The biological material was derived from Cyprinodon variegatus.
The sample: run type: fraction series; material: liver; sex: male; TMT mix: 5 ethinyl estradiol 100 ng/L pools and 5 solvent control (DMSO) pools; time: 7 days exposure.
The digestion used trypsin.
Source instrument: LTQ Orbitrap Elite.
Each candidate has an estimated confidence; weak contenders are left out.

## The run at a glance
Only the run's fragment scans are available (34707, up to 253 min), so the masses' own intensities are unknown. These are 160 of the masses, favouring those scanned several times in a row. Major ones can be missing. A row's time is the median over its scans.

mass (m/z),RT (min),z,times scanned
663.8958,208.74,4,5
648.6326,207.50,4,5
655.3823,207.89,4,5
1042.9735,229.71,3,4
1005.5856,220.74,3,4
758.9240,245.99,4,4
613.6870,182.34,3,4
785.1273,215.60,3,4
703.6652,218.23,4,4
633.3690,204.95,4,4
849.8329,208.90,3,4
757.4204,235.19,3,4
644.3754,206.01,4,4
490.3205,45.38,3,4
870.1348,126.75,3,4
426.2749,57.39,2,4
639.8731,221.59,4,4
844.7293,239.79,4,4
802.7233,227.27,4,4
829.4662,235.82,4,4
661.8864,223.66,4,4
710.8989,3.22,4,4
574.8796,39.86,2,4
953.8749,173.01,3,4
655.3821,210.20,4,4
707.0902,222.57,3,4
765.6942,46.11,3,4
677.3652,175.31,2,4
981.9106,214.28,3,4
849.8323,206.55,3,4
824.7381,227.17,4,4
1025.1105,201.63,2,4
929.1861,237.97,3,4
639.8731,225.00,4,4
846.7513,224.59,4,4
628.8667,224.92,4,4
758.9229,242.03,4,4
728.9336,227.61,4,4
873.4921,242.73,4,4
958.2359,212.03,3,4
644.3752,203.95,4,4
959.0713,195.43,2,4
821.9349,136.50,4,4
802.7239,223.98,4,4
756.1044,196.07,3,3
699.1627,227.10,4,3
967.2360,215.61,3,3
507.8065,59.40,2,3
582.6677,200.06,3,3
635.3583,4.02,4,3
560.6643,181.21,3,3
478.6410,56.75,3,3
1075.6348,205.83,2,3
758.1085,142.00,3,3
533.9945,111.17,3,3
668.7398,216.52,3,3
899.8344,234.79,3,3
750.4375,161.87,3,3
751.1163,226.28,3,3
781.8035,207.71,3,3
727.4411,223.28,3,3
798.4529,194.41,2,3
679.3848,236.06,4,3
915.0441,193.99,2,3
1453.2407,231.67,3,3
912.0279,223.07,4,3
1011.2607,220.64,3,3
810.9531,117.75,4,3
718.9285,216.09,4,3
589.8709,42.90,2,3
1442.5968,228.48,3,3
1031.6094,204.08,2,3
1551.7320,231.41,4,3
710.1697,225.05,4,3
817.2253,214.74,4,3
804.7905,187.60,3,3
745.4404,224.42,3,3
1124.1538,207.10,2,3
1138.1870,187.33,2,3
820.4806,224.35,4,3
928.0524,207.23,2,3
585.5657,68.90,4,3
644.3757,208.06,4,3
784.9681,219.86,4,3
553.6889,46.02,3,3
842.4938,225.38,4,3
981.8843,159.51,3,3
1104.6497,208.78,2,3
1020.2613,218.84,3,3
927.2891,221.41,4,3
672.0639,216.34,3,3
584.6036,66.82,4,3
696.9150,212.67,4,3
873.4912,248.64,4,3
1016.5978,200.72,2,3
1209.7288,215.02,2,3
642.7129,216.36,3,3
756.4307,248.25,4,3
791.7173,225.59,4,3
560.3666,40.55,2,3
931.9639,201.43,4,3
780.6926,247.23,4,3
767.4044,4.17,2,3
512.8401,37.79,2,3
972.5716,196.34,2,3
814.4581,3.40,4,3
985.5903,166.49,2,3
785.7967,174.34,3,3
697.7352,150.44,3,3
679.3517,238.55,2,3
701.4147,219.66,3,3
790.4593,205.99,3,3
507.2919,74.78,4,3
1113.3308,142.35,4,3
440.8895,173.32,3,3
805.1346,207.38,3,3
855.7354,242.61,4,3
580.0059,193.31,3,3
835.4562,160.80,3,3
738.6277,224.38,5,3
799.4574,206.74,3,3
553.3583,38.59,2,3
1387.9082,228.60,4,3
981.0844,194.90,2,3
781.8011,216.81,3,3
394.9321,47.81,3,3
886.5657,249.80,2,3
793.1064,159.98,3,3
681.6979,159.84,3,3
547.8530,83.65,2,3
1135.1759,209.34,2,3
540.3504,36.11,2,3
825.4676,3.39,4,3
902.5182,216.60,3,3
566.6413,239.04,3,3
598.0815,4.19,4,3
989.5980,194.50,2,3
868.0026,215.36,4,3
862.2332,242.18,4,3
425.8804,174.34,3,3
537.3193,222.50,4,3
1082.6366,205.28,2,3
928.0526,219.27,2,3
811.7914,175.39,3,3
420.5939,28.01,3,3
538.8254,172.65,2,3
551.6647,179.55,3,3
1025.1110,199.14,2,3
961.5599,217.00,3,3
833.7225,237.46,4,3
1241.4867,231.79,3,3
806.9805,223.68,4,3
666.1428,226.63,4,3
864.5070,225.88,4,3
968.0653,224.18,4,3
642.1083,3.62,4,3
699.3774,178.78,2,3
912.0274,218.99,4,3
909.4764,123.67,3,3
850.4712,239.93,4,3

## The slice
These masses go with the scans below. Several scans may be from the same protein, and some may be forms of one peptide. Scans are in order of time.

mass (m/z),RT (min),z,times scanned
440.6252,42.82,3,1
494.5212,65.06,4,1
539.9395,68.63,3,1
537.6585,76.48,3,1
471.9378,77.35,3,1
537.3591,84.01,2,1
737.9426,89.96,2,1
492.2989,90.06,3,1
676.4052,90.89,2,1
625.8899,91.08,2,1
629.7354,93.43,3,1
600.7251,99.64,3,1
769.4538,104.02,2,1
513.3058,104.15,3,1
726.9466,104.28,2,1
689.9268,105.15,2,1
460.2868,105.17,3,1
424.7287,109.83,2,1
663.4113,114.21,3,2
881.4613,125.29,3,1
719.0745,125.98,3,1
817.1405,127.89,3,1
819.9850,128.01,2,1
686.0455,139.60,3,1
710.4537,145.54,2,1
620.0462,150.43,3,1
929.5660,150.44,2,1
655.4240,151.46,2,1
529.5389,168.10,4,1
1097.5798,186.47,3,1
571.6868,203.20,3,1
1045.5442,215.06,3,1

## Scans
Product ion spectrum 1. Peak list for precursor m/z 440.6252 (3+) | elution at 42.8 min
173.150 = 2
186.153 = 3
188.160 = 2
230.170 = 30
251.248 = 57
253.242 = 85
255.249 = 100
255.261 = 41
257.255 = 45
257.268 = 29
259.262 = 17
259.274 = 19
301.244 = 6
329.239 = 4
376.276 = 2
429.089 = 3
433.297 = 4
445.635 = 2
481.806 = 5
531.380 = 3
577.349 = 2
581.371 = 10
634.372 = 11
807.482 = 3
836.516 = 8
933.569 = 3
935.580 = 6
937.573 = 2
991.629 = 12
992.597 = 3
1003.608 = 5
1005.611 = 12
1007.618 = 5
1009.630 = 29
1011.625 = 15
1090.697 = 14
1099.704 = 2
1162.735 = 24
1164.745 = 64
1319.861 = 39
Proposed peptide: [+229.1629]-VK[+229.1629]GGSGK[+229.1629] (confidence 90%)
Peak assignments:
- 230.170: whole tag
- 301.244: a1
- 329.239: b1
- 376.276: y1
- 433.297: y2
- 577.349: y4
- 634.372: y5
- 991.629: y6
- 1319.861: precursor

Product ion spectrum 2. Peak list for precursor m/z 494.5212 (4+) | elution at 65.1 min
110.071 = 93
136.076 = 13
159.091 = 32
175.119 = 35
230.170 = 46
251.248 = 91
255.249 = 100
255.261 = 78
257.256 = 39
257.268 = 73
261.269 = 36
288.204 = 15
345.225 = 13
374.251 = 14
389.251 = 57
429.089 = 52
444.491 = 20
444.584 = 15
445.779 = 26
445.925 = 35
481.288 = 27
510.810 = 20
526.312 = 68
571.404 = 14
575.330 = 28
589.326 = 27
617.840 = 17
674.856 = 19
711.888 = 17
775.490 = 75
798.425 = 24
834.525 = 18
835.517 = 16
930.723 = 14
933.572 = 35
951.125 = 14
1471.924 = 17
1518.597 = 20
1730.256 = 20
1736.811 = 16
Proposed peptide: [+229.1629]-K[+229.1629]GMWSEGGGTHTIR (confidence 99%)
Peak assignments:
- 110.071: immonium H
- 159.091: immonium W
- 175.119: y1
- 230.170: whole tag
- 288.204: y2
- 389.251: y3
- 481.288: b4(2+)
- 526.312: y4
- 589.326: b6(2+)
- 617.840: b7(2+)
- 674.856: b9(2+)
- 775.490: b3
- 798.425: y8

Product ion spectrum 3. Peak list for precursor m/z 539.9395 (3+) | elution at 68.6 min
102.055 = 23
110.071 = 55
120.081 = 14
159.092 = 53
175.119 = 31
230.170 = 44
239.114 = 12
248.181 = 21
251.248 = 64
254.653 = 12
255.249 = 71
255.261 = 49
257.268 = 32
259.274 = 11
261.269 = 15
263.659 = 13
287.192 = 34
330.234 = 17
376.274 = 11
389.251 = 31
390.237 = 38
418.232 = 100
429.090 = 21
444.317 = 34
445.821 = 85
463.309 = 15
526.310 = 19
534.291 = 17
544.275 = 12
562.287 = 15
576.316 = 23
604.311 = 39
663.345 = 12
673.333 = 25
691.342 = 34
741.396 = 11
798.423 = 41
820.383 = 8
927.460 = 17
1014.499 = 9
Relative to scan 2, this peptide measures about 357.26 Da lighter. Recurring here: that scan's y1, y3, y4 and y8. Shifted by that mass: scan 2's b3 to 418.232 (b2 here).
Proposed peptide: [+229.1629]-GMWSEGGGTHTIR (confidence 99%)
Peak assignments:
- 102.055: immonium E
- 110.071: immonium H
- 159.092: immonium W
- 175.119: y1
- 230.170: whole tag
- 239.114: TH internal
- 254.653: y4-18(2+)
- 263.659: y4(2+)
- 287.192: b1
- 389.251: y3
- 390.237: a2
- 418.232: b2
- 526.310: y4
- 576.316: a3
- 604.311: b3
- 663.345: a4
- 673.333: b4-18
- 691.342: b4
- 741.396: y7
- 798.423: y8
- 820.383: b5
- 927.460: y9
- 1014.499: y10

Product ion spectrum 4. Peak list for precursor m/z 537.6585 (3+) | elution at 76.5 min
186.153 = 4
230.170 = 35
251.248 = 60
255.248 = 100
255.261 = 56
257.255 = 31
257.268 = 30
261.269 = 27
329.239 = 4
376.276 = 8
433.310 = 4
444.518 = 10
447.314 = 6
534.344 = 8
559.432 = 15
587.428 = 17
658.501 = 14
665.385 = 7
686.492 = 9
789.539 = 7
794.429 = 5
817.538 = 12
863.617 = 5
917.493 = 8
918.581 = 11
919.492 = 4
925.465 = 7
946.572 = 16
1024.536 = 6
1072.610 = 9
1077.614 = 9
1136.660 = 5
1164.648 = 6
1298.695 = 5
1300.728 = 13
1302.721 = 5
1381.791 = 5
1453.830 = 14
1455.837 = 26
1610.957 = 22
Proposed peptide: [+229.1629]-K[+229.1629]VMEMSAK[+229.1629] (confidence 99%)
Peak assignments:
- 230.170: whole tag
- 376.276: y1
- 447.314: y2
- 534.344: y3
- 559.432: a1
- 587.428: b1
- 658.501: a2
- 665.385: y4
- 686.492: b2
- 789.539: a3
- 794.429: y5
- 817.538: b3
- 918.581: a4
- 925.465: y6
- 946.572: b4
- 1024.536: y7
- 1077.614: b5
- 1136.660: a6
- 1164.648: b6
- 1610.957: precursor

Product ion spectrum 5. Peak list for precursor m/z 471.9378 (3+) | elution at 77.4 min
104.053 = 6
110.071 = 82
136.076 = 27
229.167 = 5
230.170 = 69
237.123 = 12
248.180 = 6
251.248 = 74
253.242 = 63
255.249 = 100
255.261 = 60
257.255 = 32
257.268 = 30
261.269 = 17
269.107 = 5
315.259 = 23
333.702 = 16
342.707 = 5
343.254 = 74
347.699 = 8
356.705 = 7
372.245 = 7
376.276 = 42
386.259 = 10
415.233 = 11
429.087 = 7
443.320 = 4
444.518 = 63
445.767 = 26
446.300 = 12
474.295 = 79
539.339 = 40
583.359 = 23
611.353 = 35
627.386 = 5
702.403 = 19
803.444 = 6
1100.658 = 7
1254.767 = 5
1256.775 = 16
Proposed peptide: [+229.1629]-IMHTYYK[+229.1629] (confidence 99%)
Peak assignments:
- 104.053: immonium M
- 110.071: immonium H
- 136.076: immonium Y
- 230.170: whole tag
- 269.107: MH internal
- 315.259: a1
- 343.254: b1
- 347.699: b4-18(2+)
- 356.705: b4(2+)
- 376.276: y1
- 446.300: a2
- 474.295: b2
- 539.339: y2
- 583.359: a3
- 611.353: b3
- 702.403: y3
- 803.444: y4

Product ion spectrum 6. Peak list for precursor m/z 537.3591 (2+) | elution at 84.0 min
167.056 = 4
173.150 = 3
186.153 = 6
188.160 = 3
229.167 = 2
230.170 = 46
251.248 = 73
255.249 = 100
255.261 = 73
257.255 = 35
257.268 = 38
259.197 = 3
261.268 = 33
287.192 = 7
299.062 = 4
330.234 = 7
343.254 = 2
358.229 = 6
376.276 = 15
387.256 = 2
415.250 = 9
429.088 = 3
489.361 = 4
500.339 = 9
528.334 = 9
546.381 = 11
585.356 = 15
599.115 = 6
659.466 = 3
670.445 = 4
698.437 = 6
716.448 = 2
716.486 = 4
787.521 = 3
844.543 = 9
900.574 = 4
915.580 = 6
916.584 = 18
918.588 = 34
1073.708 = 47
Proposed peptide: [+229.1629]-GAGLGLK[+229.1629] (confidence 99%)
Peak assignments:
- 230.170: whole tag
- 259.197: a1
- 287.192: b1
- 330.234: y4(2+)
- 358.229: b2
- 376.276: y1
- 387.256: a3
- 415.250: b3
- 489.361: y2
- 500.339: a4
- 528.334: b4
- 546.381: y3
- 585.356: b5
- 659.466: y4
- 670.445: a6
- 698.437: b6
- 716.486: y5
- 787.521: y6
- 1073.708: precursor

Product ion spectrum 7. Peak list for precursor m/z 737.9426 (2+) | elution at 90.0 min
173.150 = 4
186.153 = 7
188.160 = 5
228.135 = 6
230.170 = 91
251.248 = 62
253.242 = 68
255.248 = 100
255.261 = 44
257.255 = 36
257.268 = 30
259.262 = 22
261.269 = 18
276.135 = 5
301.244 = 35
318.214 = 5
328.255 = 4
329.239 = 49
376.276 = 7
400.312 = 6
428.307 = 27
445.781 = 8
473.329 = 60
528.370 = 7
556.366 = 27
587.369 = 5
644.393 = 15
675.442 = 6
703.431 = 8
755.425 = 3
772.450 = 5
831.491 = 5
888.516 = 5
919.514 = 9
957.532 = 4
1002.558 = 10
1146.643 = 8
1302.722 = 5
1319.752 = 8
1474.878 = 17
Proposed peptide: [+229.1629]-VVQFQGNPK[+229.1629] (confidence 99%)
Peak assignments:
- 230.170: whole tag
- 301.244: a1
- 329.239: b1
- 376.276: y1
- 400.312: a2
- 428.307: b2
- 473.329: y2
- 528.370: a3
- 556.366: b3
- 587.369: y3
- 644.393: y4
- 675.442: a4
- 703.431: b4
- 755.425: y5-17
- 772.450: y5
- 831.491: b5
- 888.516: b6
- 919.514: y6
- 1002.558: b7
- 1146.643: y8
- 1474.878: precursor

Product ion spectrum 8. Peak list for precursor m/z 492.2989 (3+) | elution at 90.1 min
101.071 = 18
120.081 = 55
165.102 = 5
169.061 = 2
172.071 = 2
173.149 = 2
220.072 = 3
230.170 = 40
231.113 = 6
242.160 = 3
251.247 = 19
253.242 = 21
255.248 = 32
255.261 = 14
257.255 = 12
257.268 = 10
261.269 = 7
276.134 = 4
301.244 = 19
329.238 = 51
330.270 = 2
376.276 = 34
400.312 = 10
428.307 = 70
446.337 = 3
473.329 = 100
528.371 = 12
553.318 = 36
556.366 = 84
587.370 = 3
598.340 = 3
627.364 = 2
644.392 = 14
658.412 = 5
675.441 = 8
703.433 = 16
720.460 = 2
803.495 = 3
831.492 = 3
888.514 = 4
The same neutral mass as scan 7, at another charge and at about the same time. Shared peaks include scan 7's b3, b4, b5, b6, y1, y2, y3 and y4.
Proposed peptide: [+229.1629]-VVQFQGNPK[+229.1629] (confidence 99%)
Peak assignments:
- 101.071: immonium Q
- 120.081: immonium F
- 172.071: GN internal
- 230.170: whole tag
- 276.134: QF internal
- 301.244: a1
- 329.238: b1
- 376.276: y1
- 400.312: a2
- 428.307: b2
- 473.329: y2
- 528.371: a3
- 556.366: b3
- 587.370: y3
- 627.364: y4-17
- 644.392: y4
- 675.441: a4
- 703.433: b4
- 803.495: a5
- 831.492: b5
- 888.514: b6

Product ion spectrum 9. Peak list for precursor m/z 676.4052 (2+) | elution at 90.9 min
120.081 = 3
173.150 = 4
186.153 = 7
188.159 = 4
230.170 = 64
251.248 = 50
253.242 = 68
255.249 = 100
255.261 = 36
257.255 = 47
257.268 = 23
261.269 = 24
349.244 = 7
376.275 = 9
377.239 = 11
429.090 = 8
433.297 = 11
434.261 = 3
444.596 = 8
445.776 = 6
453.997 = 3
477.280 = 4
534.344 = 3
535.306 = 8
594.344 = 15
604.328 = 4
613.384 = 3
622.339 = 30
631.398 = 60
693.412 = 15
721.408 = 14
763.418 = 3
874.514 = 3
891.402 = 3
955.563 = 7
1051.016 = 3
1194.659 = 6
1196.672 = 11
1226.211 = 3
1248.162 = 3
Proposed peptide: [+229.1629]-FTGSVPTGK[+229.1629] (confidence 99%)
Peak assignments:
- 120.081: immonium F
- 230.170: whole tag
- 349.244: a1
- 376.275: y1
- 377.239: b1
- 433.297: y2
- 534.344: y3
- 535.306: b3
- 594.344: a4
- 604.328: b4-18
- 613.384: y4-18
- 622.339: b4
- 631.398: y4
- 693.412: a5
- 721.408: b5
- 874.514: y7

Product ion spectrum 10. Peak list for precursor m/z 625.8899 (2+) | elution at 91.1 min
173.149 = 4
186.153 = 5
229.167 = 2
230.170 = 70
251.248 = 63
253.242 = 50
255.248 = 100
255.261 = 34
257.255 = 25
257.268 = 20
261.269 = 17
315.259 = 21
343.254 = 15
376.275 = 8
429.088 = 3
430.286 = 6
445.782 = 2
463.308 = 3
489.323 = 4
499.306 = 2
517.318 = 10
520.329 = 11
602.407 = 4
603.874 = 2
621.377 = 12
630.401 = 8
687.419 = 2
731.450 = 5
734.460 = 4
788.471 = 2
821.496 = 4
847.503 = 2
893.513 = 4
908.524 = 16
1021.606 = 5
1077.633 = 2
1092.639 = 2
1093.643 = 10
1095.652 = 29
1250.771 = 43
Proposed peptide: [+229.1629]-ISSLTGSK[+229.1629] (confidence 99%)
Peak assignments:
- 230.170: whole tag
- 315.259: a1
- 343.254: b1
- 376.275: y1
- 430.286: b2
- 463.308: y2
- 489.323: a3
- 499.306: b3-18
- 517.318: b3
- 520.329: y3
- 602.407: a4
- 621.377: y4
- 630.401: b4
- 731.450: b5
- 734.460: y5
- 788.471: b6
- 821.496: y6
- 908.524: y7
- 1250.771: precursor

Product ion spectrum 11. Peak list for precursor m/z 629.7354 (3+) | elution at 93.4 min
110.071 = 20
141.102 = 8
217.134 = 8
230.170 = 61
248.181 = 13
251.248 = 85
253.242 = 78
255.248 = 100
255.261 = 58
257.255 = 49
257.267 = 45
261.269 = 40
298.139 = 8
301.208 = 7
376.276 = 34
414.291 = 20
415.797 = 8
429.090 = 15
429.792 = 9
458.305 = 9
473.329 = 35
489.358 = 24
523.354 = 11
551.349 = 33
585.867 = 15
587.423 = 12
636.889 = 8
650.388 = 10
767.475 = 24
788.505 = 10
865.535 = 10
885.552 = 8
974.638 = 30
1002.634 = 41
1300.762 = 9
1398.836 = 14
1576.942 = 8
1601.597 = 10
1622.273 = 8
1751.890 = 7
Proposed peptide: [+229.1629]-K[+229.1629]LGTGSPAEVLK[+229.1629] (confidence 99%)
Peak assignments:
- 230.170: whole tag
- 376.276: y1
- 429.792: b4(2+)
- 458.305: b5(2+)
- 489.358: y2
- 585.867: b8(2+)
- 587.423: b1
- 650.388: b9(2+)
- 788.505: y5
- 885.552: y6
- 974.638: a6
- 1002.634: b6
- 1300.762: y11
- 1398.836: b10

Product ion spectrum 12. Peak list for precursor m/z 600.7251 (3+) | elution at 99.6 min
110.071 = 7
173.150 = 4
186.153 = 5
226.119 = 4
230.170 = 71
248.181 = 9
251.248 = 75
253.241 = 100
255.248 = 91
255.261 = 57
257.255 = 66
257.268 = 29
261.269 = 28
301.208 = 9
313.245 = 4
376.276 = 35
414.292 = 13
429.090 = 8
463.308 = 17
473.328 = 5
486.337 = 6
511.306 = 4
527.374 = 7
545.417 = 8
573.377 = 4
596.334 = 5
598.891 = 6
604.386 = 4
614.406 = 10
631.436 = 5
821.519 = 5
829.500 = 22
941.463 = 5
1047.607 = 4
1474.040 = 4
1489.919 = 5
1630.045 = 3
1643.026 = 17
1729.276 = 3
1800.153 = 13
Proposed peptide: [+229.1629]-ALISK[+229.1629]PQLDK[+229.1629] (confidence 90%)
Peak assignments:
- 230.170: whole tag
- 301.208: b1
- 376.276: y1
- 414.292: b2
- 486.337: b5(2+)
- 527.374: b3
- 598.891: b7(2+)
- 604.386: y3
- 614.406: b4
- 829.500: y5
- 1800.153: precursor

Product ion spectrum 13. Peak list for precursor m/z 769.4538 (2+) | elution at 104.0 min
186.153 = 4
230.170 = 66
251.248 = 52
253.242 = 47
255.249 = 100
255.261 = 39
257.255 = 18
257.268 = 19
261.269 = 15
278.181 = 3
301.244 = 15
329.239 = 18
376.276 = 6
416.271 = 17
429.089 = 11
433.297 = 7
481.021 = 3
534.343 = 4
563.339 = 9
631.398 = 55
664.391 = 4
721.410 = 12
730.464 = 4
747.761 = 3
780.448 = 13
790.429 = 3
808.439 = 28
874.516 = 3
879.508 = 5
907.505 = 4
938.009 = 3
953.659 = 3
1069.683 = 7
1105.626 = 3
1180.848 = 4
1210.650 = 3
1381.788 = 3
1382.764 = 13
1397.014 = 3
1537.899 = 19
Relative to scan 9, this peptide measures about 186.10 Da heavier. Recurring here: scan 9's y1, y2, y3, y4 and y7. Shifted by that mass: that scan's b1 to 563.339 (b3 here), b3 to 721.410 (b5 here), b4 to 808.439 (b6 here), b5 to 907.505 (b7 here).
Proposed peptide: [+229.1629]-VSFTGSVPTGK[+229.1629] (confidence 99%)
Peak assignments:
- 230.170: whole tag
- 301.244: a1
- 329.239: b1
- 376.276: y1
- 416.271: b2
- 433.297: y2
- 534.343: y3
- 563.339: b3
- 631.398: y4
- 664.391: b4
- 721.410: b5
- 730.464: y5
- 780.448: a6
- 790.429: b6-18
- 808.439: b6
- 874.516: y7
- 879.508: a7
- 907.505: b7
- 1537.899: precursor

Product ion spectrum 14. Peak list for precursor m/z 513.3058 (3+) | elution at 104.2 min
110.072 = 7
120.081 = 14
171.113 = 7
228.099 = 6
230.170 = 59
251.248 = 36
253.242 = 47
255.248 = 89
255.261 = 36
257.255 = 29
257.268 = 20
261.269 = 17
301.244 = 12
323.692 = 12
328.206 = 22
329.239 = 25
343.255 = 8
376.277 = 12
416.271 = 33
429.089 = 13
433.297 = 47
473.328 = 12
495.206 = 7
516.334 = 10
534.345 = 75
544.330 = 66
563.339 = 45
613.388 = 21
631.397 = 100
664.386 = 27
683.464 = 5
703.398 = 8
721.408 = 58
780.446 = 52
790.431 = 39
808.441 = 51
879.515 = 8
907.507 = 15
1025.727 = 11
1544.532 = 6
The same neutral mass as scan 13, at another charge and at about the same time. Recurring here: that scan's b4, b5, b6, b7, y1, y2, y3 and y4.
Proposed peptide: [+229.1629]-VSFTGSVPTGK[+229.1629] (confidence 99%)
Peak assignments:
- 120.081: immonium F
- 230.170: whole tag
- 301.244: a1
- 329.239: b1
- 376.277: y1
- 416.271: b2
- 433.297: y2
- 516.334: y3-18
- 534.345: y3
- 563.339: b3
- 613.388: y4-18
- 631.397: y4
- 664.386: b4
- 703.398: b5-18
- 721.408: b5
- 780.446: a6
- 790.431: b6-18
- 808.441: b6
- 879.515: a7
- 907.507: b7

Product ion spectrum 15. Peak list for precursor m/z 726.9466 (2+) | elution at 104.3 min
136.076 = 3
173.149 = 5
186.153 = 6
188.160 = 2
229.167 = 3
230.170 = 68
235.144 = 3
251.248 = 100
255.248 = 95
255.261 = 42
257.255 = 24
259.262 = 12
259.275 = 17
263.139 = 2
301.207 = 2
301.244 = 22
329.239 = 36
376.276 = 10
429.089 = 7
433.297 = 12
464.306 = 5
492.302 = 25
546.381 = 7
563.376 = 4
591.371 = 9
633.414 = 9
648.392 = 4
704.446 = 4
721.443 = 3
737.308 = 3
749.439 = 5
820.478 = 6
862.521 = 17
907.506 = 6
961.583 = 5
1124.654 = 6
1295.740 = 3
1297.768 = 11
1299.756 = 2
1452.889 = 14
Proposed peptide: [+229.1629]-VYVGTASLGK[+229.1629] (confidence 99%)
Peak assignments:
- 136.076: immonium Y
- 230.170: whole tag
- 301.244: a1
- 329.239: b1
- 376.276: y1
- 433.297: y2
- 464.306: a2
- 492.302: b2
- 546.381: y3
- 563.376: a3
- 591.371: b3
- 633.414: y4
- 648.392: b4
- 704.446: y5
- 721.443: a5
- 749.439: b5
- 820.478: b6
- 862.521: y7
- 907.506: b7
- 961.583: y8
- 1124.654: y9
- 1452.889: precursor

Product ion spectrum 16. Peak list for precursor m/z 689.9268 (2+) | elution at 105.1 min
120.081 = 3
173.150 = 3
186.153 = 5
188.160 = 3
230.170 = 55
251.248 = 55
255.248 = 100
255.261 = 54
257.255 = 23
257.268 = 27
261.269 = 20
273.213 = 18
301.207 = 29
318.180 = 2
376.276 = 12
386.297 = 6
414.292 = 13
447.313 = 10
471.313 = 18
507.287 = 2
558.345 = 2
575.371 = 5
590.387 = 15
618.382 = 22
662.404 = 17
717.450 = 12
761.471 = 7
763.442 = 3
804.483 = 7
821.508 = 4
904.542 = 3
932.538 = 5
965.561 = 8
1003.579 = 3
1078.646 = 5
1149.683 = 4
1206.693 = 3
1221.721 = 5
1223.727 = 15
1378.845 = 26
Proposed peptide: [+229.1629]-ALGFVSQAK[+229.1629] (confidence 99%)
Peak assignments:
- 120.081: immonium F
- 230.170: whole tag
- 273.213: a1
- 301.207: b1
- 318.180: LGF internal
- 376.276: y1
- 386.297: a2
- 414.292: b2
- 447.313: y2
- 471.313: b3
- 558.345: y3-17
- 575.371: y3
- 590.387: a4
- 618.382: b4
- 662.404: y4
- 717.450: b5
- 761.471: y5
- 804.483: b6
- 904.542: a7
- 932.538: b7
- 965.561: y7
- 1003.579: b8
- 1078.646: y8
- 1378.845: precursor

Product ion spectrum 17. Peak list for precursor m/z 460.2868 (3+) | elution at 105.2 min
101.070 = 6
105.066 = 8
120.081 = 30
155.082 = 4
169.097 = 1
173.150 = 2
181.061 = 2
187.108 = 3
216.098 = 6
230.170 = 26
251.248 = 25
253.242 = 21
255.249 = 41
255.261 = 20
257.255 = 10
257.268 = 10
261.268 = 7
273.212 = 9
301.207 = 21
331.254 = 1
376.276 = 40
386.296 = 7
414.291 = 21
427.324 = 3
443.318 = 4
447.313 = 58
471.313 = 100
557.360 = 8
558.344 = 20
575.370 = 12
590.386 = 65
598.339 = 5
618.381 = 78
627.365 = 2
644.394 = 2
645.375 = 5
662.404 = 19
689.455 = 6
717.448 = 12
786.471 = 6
The same neutral mass as scan 16, at another charge and at about the same time. Shared peaks include that scan's b2, b3, b4, b5, y1, y2, y3 and y4.
Proposed peptide: [+229.1629]-ALGFVSQAK[+229.1629] (confidence 99%)
Peak assignments:
- 101.070: immonium Q
- 120.081: immonium F
- 169.097: VS-18 internal
- 187.108: VS internal
- 216.098: SQ internal
- 230.170: whole tag
- 273.212: a1
- 301.207: b1
- 376.276: y1
- 386.296: a2
- 414.291: b2
- 443.318: a3
- 447.313: y2
- 471.313: b3
- 557.360: y3-18
- 558.344: y3-17
- 575.370: y3
- 590.386: a4
- 618.381: b4
- 644.394: y4-18
- 645.375: y4-17
- 662.404: y4
- 689.455: a5
- 717.448: b5
- 786.471: b6-18

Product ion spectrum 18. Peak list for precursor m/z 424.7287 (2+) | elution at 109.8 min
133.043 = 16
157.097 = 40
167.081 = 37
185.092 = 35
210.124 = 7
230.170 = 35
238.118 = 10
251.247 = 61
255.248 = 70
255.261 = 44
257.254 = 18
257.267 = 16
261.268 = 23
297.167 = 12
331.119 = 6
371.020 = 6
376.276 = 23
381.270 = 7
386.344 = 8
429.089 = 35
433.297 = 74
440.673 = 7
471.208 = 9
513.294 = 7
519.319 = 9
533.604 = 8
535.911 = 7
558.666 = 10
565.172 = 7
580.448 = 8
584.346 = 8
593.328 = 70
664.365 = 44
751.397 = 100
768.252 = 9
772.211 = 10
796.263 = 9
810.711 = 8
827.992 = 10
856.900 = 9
Proposed peptide: not identified

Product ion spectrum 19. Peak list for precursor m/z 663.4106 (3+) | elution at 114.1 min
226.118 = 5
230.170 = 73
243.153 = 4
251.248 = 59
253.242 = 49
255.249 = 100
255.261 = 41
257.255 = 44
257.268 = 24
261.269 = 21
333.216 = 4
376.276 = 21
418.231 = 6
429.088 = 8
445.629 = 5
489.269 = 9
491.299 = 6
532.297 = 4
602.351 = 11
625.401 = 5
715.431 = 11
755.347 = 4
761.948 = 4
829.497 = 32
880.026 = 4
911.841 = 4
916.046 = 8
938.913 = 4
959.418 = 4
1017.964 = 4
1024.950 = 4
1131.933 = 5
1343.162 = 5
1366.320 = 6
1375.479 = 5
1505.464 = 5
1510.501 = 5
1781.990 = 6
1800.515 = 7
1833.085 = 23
Relative to scan 12, this peptide measures about 188.06 Da heavier. Shared peaks include scan 12's y1 and y5. Moved by the same mass: scan 12's b1 to 489.269 (b3 here), b2 to 602.351 (b4 here), b3 to 715.431 (b5 here).
Proposed peptide: [+229.1629]-MGALISK[+229.1629]PQLDK[+229.1629] (confidence 99%)
Peak assignments:
- 230.170: whole tag
- 333.216: a1
- 376.276: y1
- 418.231: b2
- 489.269: b3
- 491.299: y2
- 602.351: b4
- 715.431: b5
- 829.497: y5

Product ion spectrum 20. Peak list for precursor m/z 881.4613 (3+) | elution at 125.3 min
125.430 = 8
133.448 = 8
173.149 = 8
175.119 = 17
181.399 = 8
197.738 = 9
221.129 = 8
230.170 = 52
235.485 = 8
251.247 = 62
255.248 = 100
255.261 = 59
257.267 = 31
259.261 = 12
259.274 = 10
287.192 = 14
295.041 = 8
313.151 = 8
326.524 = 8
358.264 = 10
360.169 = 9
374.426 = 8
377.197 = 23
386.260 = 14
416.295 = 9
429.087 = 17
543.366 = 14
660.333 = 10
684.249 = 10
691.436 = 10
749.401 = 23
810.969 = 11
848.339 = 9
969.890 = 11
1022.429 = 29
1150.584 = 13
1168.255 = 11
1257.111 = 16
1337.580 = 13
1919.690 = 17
Proposed peptide: [+229.1629]-GVTFDSGGISLK[+229.1629]PSQSMDAMR (confidence 90%)
Peak assignments:
- 175.119: y1
- 230.170: whole tag
- 287.192: b1
- 313.151: PSQ internal
- 358.264: a2
- 360.169: y3-17
- 377.197: y3
- 386.260: b2
- 749.401: b5
- 810.969: b12(2+)
- 1022.429: y9
- 1150.584: b10

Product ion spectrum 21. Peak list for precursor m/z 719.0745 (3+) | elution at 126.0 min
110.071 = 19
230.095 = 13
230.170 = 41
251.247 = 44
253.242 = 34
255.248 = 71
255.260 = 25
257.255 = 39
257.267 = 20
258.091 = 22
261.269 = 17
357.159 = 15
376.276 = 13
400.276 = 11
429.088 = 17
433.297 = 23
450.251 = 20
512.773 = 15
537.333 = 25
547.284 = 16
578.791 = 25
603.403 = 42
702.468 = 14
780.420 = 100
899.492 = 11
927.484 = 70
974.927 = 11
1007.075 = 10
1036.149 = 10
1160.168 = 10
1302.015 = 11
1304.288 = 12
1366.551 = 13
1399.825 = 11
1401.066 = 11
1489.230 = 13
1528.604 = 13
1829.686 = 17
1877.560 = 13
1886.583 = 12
Proposed peptide: [+229.1629]-GIHQDFPC[+57.0215]VAVVGLGK[+229.1629] (confidence 99%)
Peak assignments:
- 110.071: immonium H
- 230.170: whole tag
- 357.159: PC[+57.0215]V internal
- 376.276: y1
- 400.276: b2
- 433.297: y2
- 512.773: b7(2+)
- 537.333: b3
- 603.403: y4
- 702.468: y5
- 780.420: b5
- 899.492: a6
- 927.484: b6

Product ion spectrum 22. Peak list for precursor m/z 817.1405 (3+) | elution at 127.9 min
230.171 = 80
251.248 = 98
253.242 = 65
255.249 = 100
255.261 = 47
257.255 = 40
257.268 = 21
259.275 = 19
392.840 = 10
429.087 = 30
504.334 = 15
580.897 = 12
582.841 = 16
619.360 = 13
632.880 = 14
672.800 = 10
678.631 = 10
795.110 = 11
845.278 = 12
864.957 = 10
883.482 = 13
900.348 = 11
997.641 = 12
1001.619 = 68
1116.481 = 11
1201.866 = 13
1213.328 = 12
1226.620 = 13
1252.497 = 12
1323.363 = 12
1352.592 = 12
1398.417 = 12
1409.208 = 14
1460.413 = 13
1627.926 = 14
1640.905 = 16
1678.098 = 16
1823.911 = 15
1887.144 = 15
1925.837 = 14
Proposed peptide: [+229.1629]-IWK[+229.1629]DYVAPTANLDQK[+229.1629] (confidence 60%)
Peak assignments:
- 230.171: whole tag
- 504.334: y2
- 582.841: b5(2+)
- 619.360: y3
- 1001.619: b4

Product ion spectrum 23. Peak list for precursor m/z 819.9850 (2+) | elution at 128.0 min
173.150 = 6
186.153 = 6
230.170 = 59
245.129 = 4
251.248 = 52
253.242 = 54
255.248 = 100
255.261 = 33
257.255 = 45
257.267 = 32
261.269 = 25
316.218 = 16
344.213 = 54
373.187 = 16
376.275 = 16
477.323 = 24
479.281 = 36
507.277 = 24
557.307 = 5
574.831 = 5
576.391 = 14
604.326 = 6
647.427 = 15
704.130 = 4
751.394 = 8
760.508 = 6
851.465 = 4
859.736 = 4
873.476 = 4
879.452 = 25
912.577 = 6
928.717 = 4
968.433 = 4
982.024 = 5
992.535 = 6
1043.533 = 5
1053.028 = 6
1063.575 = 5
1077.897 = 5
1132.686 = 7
Proposed peptide: [+229.1629]-NYPFQIAVTK[+229.1629] (confidence 99%)
Peak assignments:
- 230.170: whole tag
- 316.218: a1
- 344.213: b1
- 373.187: PFQ internal
- 376.275: y1
- 477.323: y2
- 479.281: a2
- 507.277: b2
- 557.307: PFQIA internal
- 576.391: y3
- 604.326: b3
- 647.427: y4
- 751.394: b4
- 760.508: y5
- 879.452: b5
- 992.535: b6
- 1063.575: b7
- 1132.686: y8

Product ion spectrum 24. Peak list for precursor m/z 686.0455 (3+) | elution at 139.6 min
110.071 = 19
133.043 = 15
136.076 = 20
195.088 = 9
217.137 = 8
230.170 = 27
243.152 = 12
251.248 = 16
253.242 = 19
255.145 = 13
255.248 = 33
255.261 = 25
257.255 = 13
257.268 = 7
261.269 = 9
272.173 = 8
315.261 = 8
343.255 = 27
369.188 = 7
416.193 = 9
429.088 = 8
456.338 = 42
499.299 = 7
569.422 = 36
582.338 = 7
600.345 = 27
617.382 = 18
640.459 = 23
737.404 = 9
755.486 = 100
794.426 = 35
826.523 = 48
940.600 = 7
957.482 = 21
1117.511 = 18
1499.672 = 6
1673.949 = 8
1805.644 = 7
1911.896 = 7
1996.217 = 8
Proposed peptide: [+229.1629]-LILADALC[+57.0215]YGHTLNPR (confidence 99%)
Peak assignments:
- 110.071: immonium H
- 133.043: immonium C(cam)
- 136.076: immonium Y
- 195.088: GH internal
- 230.170: whole tag
- 255.145: y2-17
- 272.173: y2
- 315.261: a1
- 343.255: b1
- 369.188: y3-17
- 456.338: b2
- 499.299: y4
- 569.422: b3
- 582.338: y5-18
- 600.345: y5
- 640.459: b4
- 737.404: y6
- 755.486: b5
- 794.426: y7
- 826.523: b6
- 957.482: y8
- 1117.511: y9

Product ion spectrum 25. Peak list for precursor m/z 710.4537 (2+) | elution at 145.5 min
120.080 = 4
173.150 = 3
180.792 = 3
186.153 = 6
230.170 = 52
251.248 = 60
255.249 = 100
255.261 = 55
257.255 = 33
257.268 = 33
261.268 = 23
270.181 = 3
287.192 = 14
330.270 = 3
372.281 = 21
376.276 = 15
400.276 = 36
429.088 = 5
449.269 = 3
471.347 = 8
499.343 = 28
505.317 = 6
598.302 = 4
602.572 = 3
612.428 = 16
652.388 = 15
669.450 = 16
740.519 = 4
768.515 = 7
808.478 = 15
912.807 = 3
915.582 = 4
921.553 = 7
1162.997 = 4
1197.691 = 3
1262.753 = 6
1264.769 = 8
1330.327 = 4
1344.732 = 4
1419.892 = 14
Proposed peptide: [+229.1629]-GLVLGVFEK[+229.1629] (confidence 99%)
Peak assignments:
- 120.080: immonium F
- 230.170: whole tag
- 270.181: VLG internal
- 287.192: b1
- 372.281: a2
- 376.276: y1
- 400.276: b2
- 471.347: a3
- 499.343: b3
- 505.317: y2
- 612.428: b4
- 652.388: y3
- 669.450: b5
- 740.519: a6
- 768.515: b6
- 808.478: y5
- 915.582: b7
- 921.553: y6
- 1419.892: precursor

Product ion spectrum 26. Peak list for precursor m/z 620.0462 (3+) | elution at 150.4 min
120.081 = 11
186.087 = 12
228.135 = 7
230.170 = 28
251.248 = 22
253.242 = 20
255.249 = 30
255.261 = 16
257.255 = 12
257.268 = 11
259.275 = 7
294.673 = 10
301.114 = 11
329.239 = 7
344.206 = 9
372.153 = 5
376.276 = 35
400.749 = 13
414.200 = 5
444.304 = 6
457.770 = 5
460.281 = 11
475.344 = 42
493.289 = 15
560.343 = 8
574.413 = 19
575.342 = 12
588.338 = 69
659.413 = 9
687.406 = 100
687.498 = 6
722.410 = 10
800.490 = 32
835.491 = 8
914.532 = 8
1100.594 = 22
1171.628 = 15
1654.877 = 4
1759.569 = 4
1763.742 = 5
Proposed peptide: [+229.1629]-VMQVINADALVVK[+229.1629] (confidence 99%)
Peak assignments:
- 186.087: NA internal
- 228.135: QV internal
- 230.170: whole tag
- 301.114: NAD internal
- 329.239: b1
- 372.153: NADA internal
- 376.276: y1
- 414.200: INAD internal
- 460.281: b2
- 475.344: y2
- 560.343: a3
- 574.413: y3
- 588.338: b3
- 659.413: a4
- 687.406: b4
- 687.498: y4
- 800.490: b5
- 914.532: b6
- 1100.594: b8
- 1171.628: b9

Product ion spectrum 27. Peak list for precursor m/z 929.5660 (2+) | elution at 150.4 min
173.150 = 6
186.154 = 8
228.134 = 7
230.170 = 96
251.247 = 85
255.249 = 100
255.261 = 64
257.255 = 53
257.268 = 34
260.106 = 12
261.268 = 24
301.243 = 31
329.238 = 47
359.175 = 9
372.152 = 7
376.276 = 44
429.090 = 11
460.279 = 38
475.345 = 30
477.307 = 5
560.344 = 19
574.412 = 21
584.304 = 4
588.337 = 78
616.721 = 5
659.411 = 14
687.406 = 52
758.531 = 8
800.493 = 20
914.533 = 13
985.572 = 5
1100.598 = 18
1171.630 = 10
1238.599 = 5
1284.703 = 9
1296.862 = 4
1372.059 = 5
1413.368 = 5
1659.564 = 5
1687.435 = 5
The same neutral mass as scan 26, in a different charge state and at about the same time. The peaks in common include scan 26's b4, b5, b6, b8, b9, y1, y2 and y3.
Proposed peptide: [+229.1629]-VMQVINADALVVK[+229.1629] (confidence 99%)
Peak assignments:
- 228.134: QV internal
- 230.170: whole tag
- 260.106: MQ internal
- 301.243: a1
- 329.238: b1
- 359.175: MQV internal
- 372.152: NADA internal
- 376.276: y1
- 460.279: b2
- 475.345: y2
- 560.344: a3
- 574.412: y3
- 588.337: b3
- 659.411: a4
- 687.406: b4
- 758.531: y5
- 800.493: b5
- 914.533: b6
- 985.572: b7
- 1100.598: b8
- 1171.630: b9

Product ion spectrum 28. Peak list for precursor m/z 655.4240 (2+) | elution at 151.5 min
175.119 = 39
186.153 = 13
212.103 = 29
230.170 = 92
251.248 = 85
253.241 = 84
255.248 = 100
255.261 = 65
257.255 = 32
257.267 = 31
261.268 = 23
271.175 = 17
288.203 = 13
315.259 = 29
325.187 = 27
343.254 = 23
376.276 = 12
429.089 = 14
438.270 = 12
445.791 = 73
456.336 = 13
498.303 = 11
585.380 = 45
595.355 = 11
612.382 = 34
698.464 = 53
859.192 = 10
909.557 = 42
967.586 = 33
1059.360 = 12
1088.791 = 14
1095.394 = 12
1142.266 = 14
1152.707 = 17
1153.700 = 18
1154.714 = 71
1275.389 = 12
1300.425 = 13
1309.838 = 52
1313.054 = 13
Proposed peptide: [+229.1629]-IIELPNIIR (confidence 99%)
Peak assignments:
- 175.119: y1
- 230.170: whole tag
- 271.175: y2-17
- 288.203: y2
- 315.259: a1
- 325.187: LPN internal
- 343.254: b1
- 438.270: LPNI internal
- 456.336: b2
- 498.303: y4-17
- 585.380: b3
- 595.355: y5-17
- 612.382: y5
- 698.464: b4
- 909.557: b6
- 967.586: y8
- 1309.838: precursor

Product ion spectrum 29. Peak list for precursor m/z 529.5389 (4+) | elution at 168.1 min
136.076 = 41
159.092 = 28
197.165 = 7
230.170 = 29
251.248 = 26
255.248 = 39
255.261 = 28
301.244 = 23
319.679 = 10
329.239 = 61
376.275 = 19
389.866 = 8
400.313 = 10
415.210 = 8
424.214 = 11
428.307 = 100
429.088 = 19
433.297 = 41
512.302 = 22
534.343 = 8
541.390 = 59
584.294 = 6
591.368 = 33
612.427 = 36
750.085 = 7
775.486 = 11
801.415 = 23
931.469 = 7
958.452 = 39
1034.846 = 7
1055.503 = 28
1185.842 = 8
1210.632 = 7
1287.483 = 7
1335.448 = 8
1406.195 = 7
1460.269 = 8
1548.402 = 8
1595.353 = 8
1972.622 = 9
Proposed peptide: no confident match

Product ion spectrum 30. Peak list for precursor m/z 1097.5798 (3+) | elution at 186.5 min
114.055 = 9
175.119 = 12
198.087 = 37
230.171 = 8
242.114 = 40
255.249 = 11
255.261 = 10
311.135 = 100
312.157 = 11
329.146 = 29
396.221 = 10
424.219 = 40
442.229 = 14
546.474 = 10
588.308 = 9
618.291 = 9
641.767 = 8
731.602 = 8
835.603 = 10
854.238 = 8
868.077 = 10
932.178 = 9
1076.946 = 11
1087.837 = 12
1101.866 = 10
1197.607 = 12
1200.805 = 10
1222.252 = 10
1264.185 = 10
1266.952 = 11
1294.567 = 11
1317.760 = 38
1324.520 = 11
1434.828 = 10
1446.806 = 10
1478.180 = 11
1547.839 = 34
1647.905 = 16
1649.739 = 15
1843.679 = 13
Proposed peptide: [+42.0106]-AQSILDTASGASTGTLQVTEPLNFWAGK[+229.1629]R (confidence 90%)
Peak assignments:
- 114.055: b1
- 175.119: y1
- 230.171: whole tag
- 242.114: b2
- 311.135: b3-18
- 329.146: b3
- 424.219: b4-18
- 442.229: b4
- 1317.760: y9
- 1446.806: y10

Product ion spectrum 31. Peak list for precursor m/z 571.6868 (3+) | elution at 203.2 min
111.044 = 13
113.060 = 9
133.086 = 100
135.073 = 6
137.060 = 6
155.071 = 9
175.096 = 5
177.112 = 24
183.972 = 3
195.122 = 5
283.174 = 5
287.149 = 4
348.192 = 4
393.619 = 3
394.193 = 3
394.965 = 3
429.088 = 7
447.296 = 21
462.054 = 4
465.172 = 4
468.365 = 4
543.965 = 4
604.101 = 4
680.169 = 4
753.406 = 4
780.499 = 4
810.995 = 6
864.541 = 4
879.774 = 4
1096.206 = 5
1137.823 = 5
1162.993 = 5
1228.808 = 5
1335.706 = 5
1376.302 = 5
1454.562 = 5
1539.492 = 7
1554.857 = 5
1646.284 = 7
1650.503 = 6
Proposed peptide: no reliable match

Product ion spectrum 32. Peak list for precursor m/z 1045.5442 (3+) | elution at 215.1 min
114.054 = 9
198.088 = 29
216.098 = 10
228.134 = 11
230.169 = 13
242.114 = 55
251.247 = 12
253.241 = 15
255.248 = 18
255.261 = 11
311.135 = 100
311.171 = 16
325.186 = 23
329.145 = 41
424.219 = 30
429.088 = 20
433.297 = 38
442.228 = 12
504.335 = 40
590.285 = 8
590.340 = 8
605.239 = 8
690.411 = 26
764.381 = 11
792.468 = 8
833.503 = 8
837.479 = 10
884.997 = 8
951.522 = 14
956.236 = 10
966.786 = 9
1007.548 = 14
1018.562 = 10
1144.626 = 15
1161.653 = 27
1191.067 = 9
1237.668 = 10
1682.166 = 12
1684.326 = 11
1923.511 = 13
Relative to scan 30, the neutral mass is about 156.11 Da lighter. The peaks in common include that scan's b1, b2, b3 and b4. Moved by the same mass: that scan's y9 to 1161.653 (y8 here).
Proposed peptide: [+42.0106]-AQSILDTASGASTGTLQVTEPLNFWAGK[+229.1629] (confidence 90%)
Peak assignments:
- 114.054: b1
- 198.088: QS-18 internal
- 216.098: QS internal
- 228.134: QV internal
- 230.169: whole tag
- 242.114: b2
- 311.135: b3-18
- 325.186: PLN internal
- 329.145: b3
- 424.219: b4-18
- 433.297: y2
- 442.228: b4
- 504.335: y3
- 690.411: y4
- 837.479: y5
- 951.522: y6
- 1144.626: y8-17
- 1161.653: y8

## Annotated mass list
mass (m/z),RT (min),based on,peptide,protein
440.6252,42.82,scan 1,[+229.1629]-VK[+229.1629]GGSGK[+229.1629],Legumain (A0A3Q2DJY0)
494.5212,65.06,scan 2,[+229.1629]-K[+229.1629]GMWSEGGGTHTIR,Staphylococcal nuclease domain-containing protein (A0A3Q2CS05)
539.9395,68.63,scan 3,[+229.1629]-GMWSEGGGTHTIR,Staphylococcal nuclease domain-containing protein (A0A3Q2CS05)
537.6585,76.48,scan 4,[+229.1629]-K[+229.1629]VMEMSAK[+229.1629],"Aldehyde dehydrogenase 9 family, member A1a, tandem duplicate 2 (A0A3Q2CWT6)"
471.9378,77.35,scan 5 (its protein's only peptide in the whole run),[+229.1629]-IMHTYYK[+229.1629],EIF3C (rests on one peptide)
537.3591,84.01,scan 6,[+229.1629]-GAGLGLK[+229.1629],Prohibitin (A0A3Q2CXV3)
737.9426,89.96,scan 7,[+229.1629]-VVQFQGNPK[+229.1629],Legumain (A0A3Q2DJY0)
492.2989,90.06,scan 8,[+229.1629]-VVQFQGNPK[+229.1629],Legumain (A0A3Q2DJY0)
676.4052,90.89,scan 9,[+229.1629]-FTGSVPTGK[+229.1629],"Aldehyde dehydrogenase 9 family, member A1a, tandem duplicate 2 (A0A3Q2CWT6)"
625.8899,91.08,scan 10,[+229.1629]-ISSLTGSK[+229.1629],Prohibitin (A0A3Q2CXV3)
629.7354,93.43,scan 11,[+229.1629]-K[+229.1629]LGTGSPAEVLK[+229.1629],DnaJ heat shock protein family (Hsp40) member C13 (A0A3Q2DYN5)
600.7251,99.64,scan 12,[+229.1629]-ALISK[+229.1629]PQLDK[+229.1629],"Aldehyde dehydrogenase 9 family, member A1a, tandem duplicate 2 (A0A3Q2CWT6)"
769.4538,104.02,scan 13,[+229.1629]-VSFTGSVPTGK[+229.1629],"Aldehyde dehydrogenase 9 family, member A1a, tandem duplicate 2 (A0A3Q2CWT6)"
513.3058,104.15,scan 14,[+229.1629]-VSFTGSVPTGK[+229.1629],"Aldehyde dehydrogenase 9 family, member A1a, tandem duplicate 2 (A0A3Q2CWT6)"
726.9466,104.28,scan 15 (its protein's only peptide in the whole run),[+229.1629]-VYVGTASLGK[+229.1629],Cytosolic phospholipase A2 delta-like (A0A3Q2EBI0) (rests on one peptide)
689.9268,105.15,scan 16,[+229.1629]-ALGFVSQAK[+229.1629],"Aldehyde dehydrogenase 9 family, member A1a, tandem duplicate 2 (A0A3Q2CWT6)"
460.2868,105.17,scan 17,[+229.1629]-ALGFVSQAK[+229.1629],"Aldehyde dehydrogenase 9 family, member A1a, tandem duplicate 2 (A0A3Q2CWT6)"
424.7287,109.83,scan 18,unlabelled,-
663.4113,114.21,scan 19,[+229.1629]-MGALISK[+229.1629]PQLDK[+229.1629],"Aldehyde dehydrogenase 9 family, member A1a, tandem duplicate 2 (A0A3Q2CWT6)"
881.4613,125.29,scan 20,[+229.1629]-GVTFDSGGISLK[+229.1629]PSQSMDAMR,Cytosol aminopeptidase (A0A3Q2CQQ2)
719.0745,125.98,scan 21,[+229.1629]-GIHQDFPC[+57.0215]VAVVGLGK[+229.1629],Cytosol aminopeptidase (A0A3Q2CQQ2)
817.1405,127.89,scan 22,[+229.1629]-IWK[+229.1629]DYVAPTANLDQK[+229.1629] (uncertain),"Staphylococcal nuclease domain-containing protein (A0A3Q2CS05), if the peptide is right"
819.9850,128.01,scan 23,[+229.1629]-NYPFQIAVTK[+229.1629],"Aldehyde dehydrogenase 9 family, member A1a, tandem duplicate 2 (A0A3Q2CWT6)"
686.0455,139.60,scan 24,[+229.1629]-LILADALC[+57.0215]YGHTLNPR,Cytosol aminopeptidase (A0A3Q2CQQ2)
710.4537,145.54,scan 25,[+229.1629]-GLVLGVFEK[+229.1629],Cytosol aminopeptidase (A0A3Q2CQQ2)
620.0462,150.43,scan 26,[+229.1629]-VMQVINADALVVK[+229.1629],Staphylococcal nuclease domain-containing protein (A0A3Q2CS05)
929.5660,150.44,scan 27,[+229.1629]-VMQVINADALVVK[+229.1629],Staphylococcal nuclease domain-containing protein (A0A3Q2CS05)
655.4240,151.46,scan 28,[+229.1629]-IIELPNIIR,DnaJ heat shock protein family (Hsp40) member C13 (A0A3Q2DYN5)
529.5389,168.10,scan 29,unlabelled,-
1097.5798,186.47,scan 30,[+42.0106]-AQSILDTASGASTGTLQVTEPLNFWAGK[+229.1629]R,"Aldehyde dehydrogenase 9 family, member A1a, tandem duplicate 2 (A0A3Q2CWT6)"
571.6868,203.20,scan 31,unlabelled,-
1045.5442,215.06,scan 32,[+42.0106]-AQSILDTASGASTGTLQVTEPLNFWAGK[+229.1629],"Aldehyde dehydrogenase 9 family, member A1a, tandem duplicate 2 (A0A3Q2CWT6)"

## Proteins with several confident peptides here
- Scans 1, 7 and 8: 2 peptides of Legumain (A0A3Q2DJY0). These scans cover residues 126-132 and 281-289 of its 437 residues.
- Scans 2, 3, 26 and 27: 3 peptides of Staphylococcal nuclease domain-containing protein (A0A3Q2CS05). These scans cover residues 161-174 and 347-359 of its 911 residues. Scan 22 may belong here too.
- Scans 4, 9, 12, 13, 14, 16, 17, 19, 23, 30 and 32: 9 peptides of Aldehyde dehydrogenase 9 family, member A1a, tandem duplicate 2 (A0A3Q2CWT6). These scans cover residues 2-30, 168-177, 239-257 and 338-358 of its 505 residues.
- Scans 6 and 10: 2 peptides of Prohibitin (A0A3Q2CXV3). These scans cover residues 43-49 and 115-122 of its 136 residues.
- Scans 11 and 28: 2 peptides of DnaJ heat shock protein family (Hsp40) member C13 (A0A3Q2DYN5). These scans cover residues 1493-1501 and 1613-1624 of its 2233 residues.
- Scans 20, 21, 24 and 25: 4 peptides of Cytosol aminopeptidase (A0A3Q2CQQ2). These scans cover residues 32-40, 85-100, 280-300 and 366-381 of its 516 residues.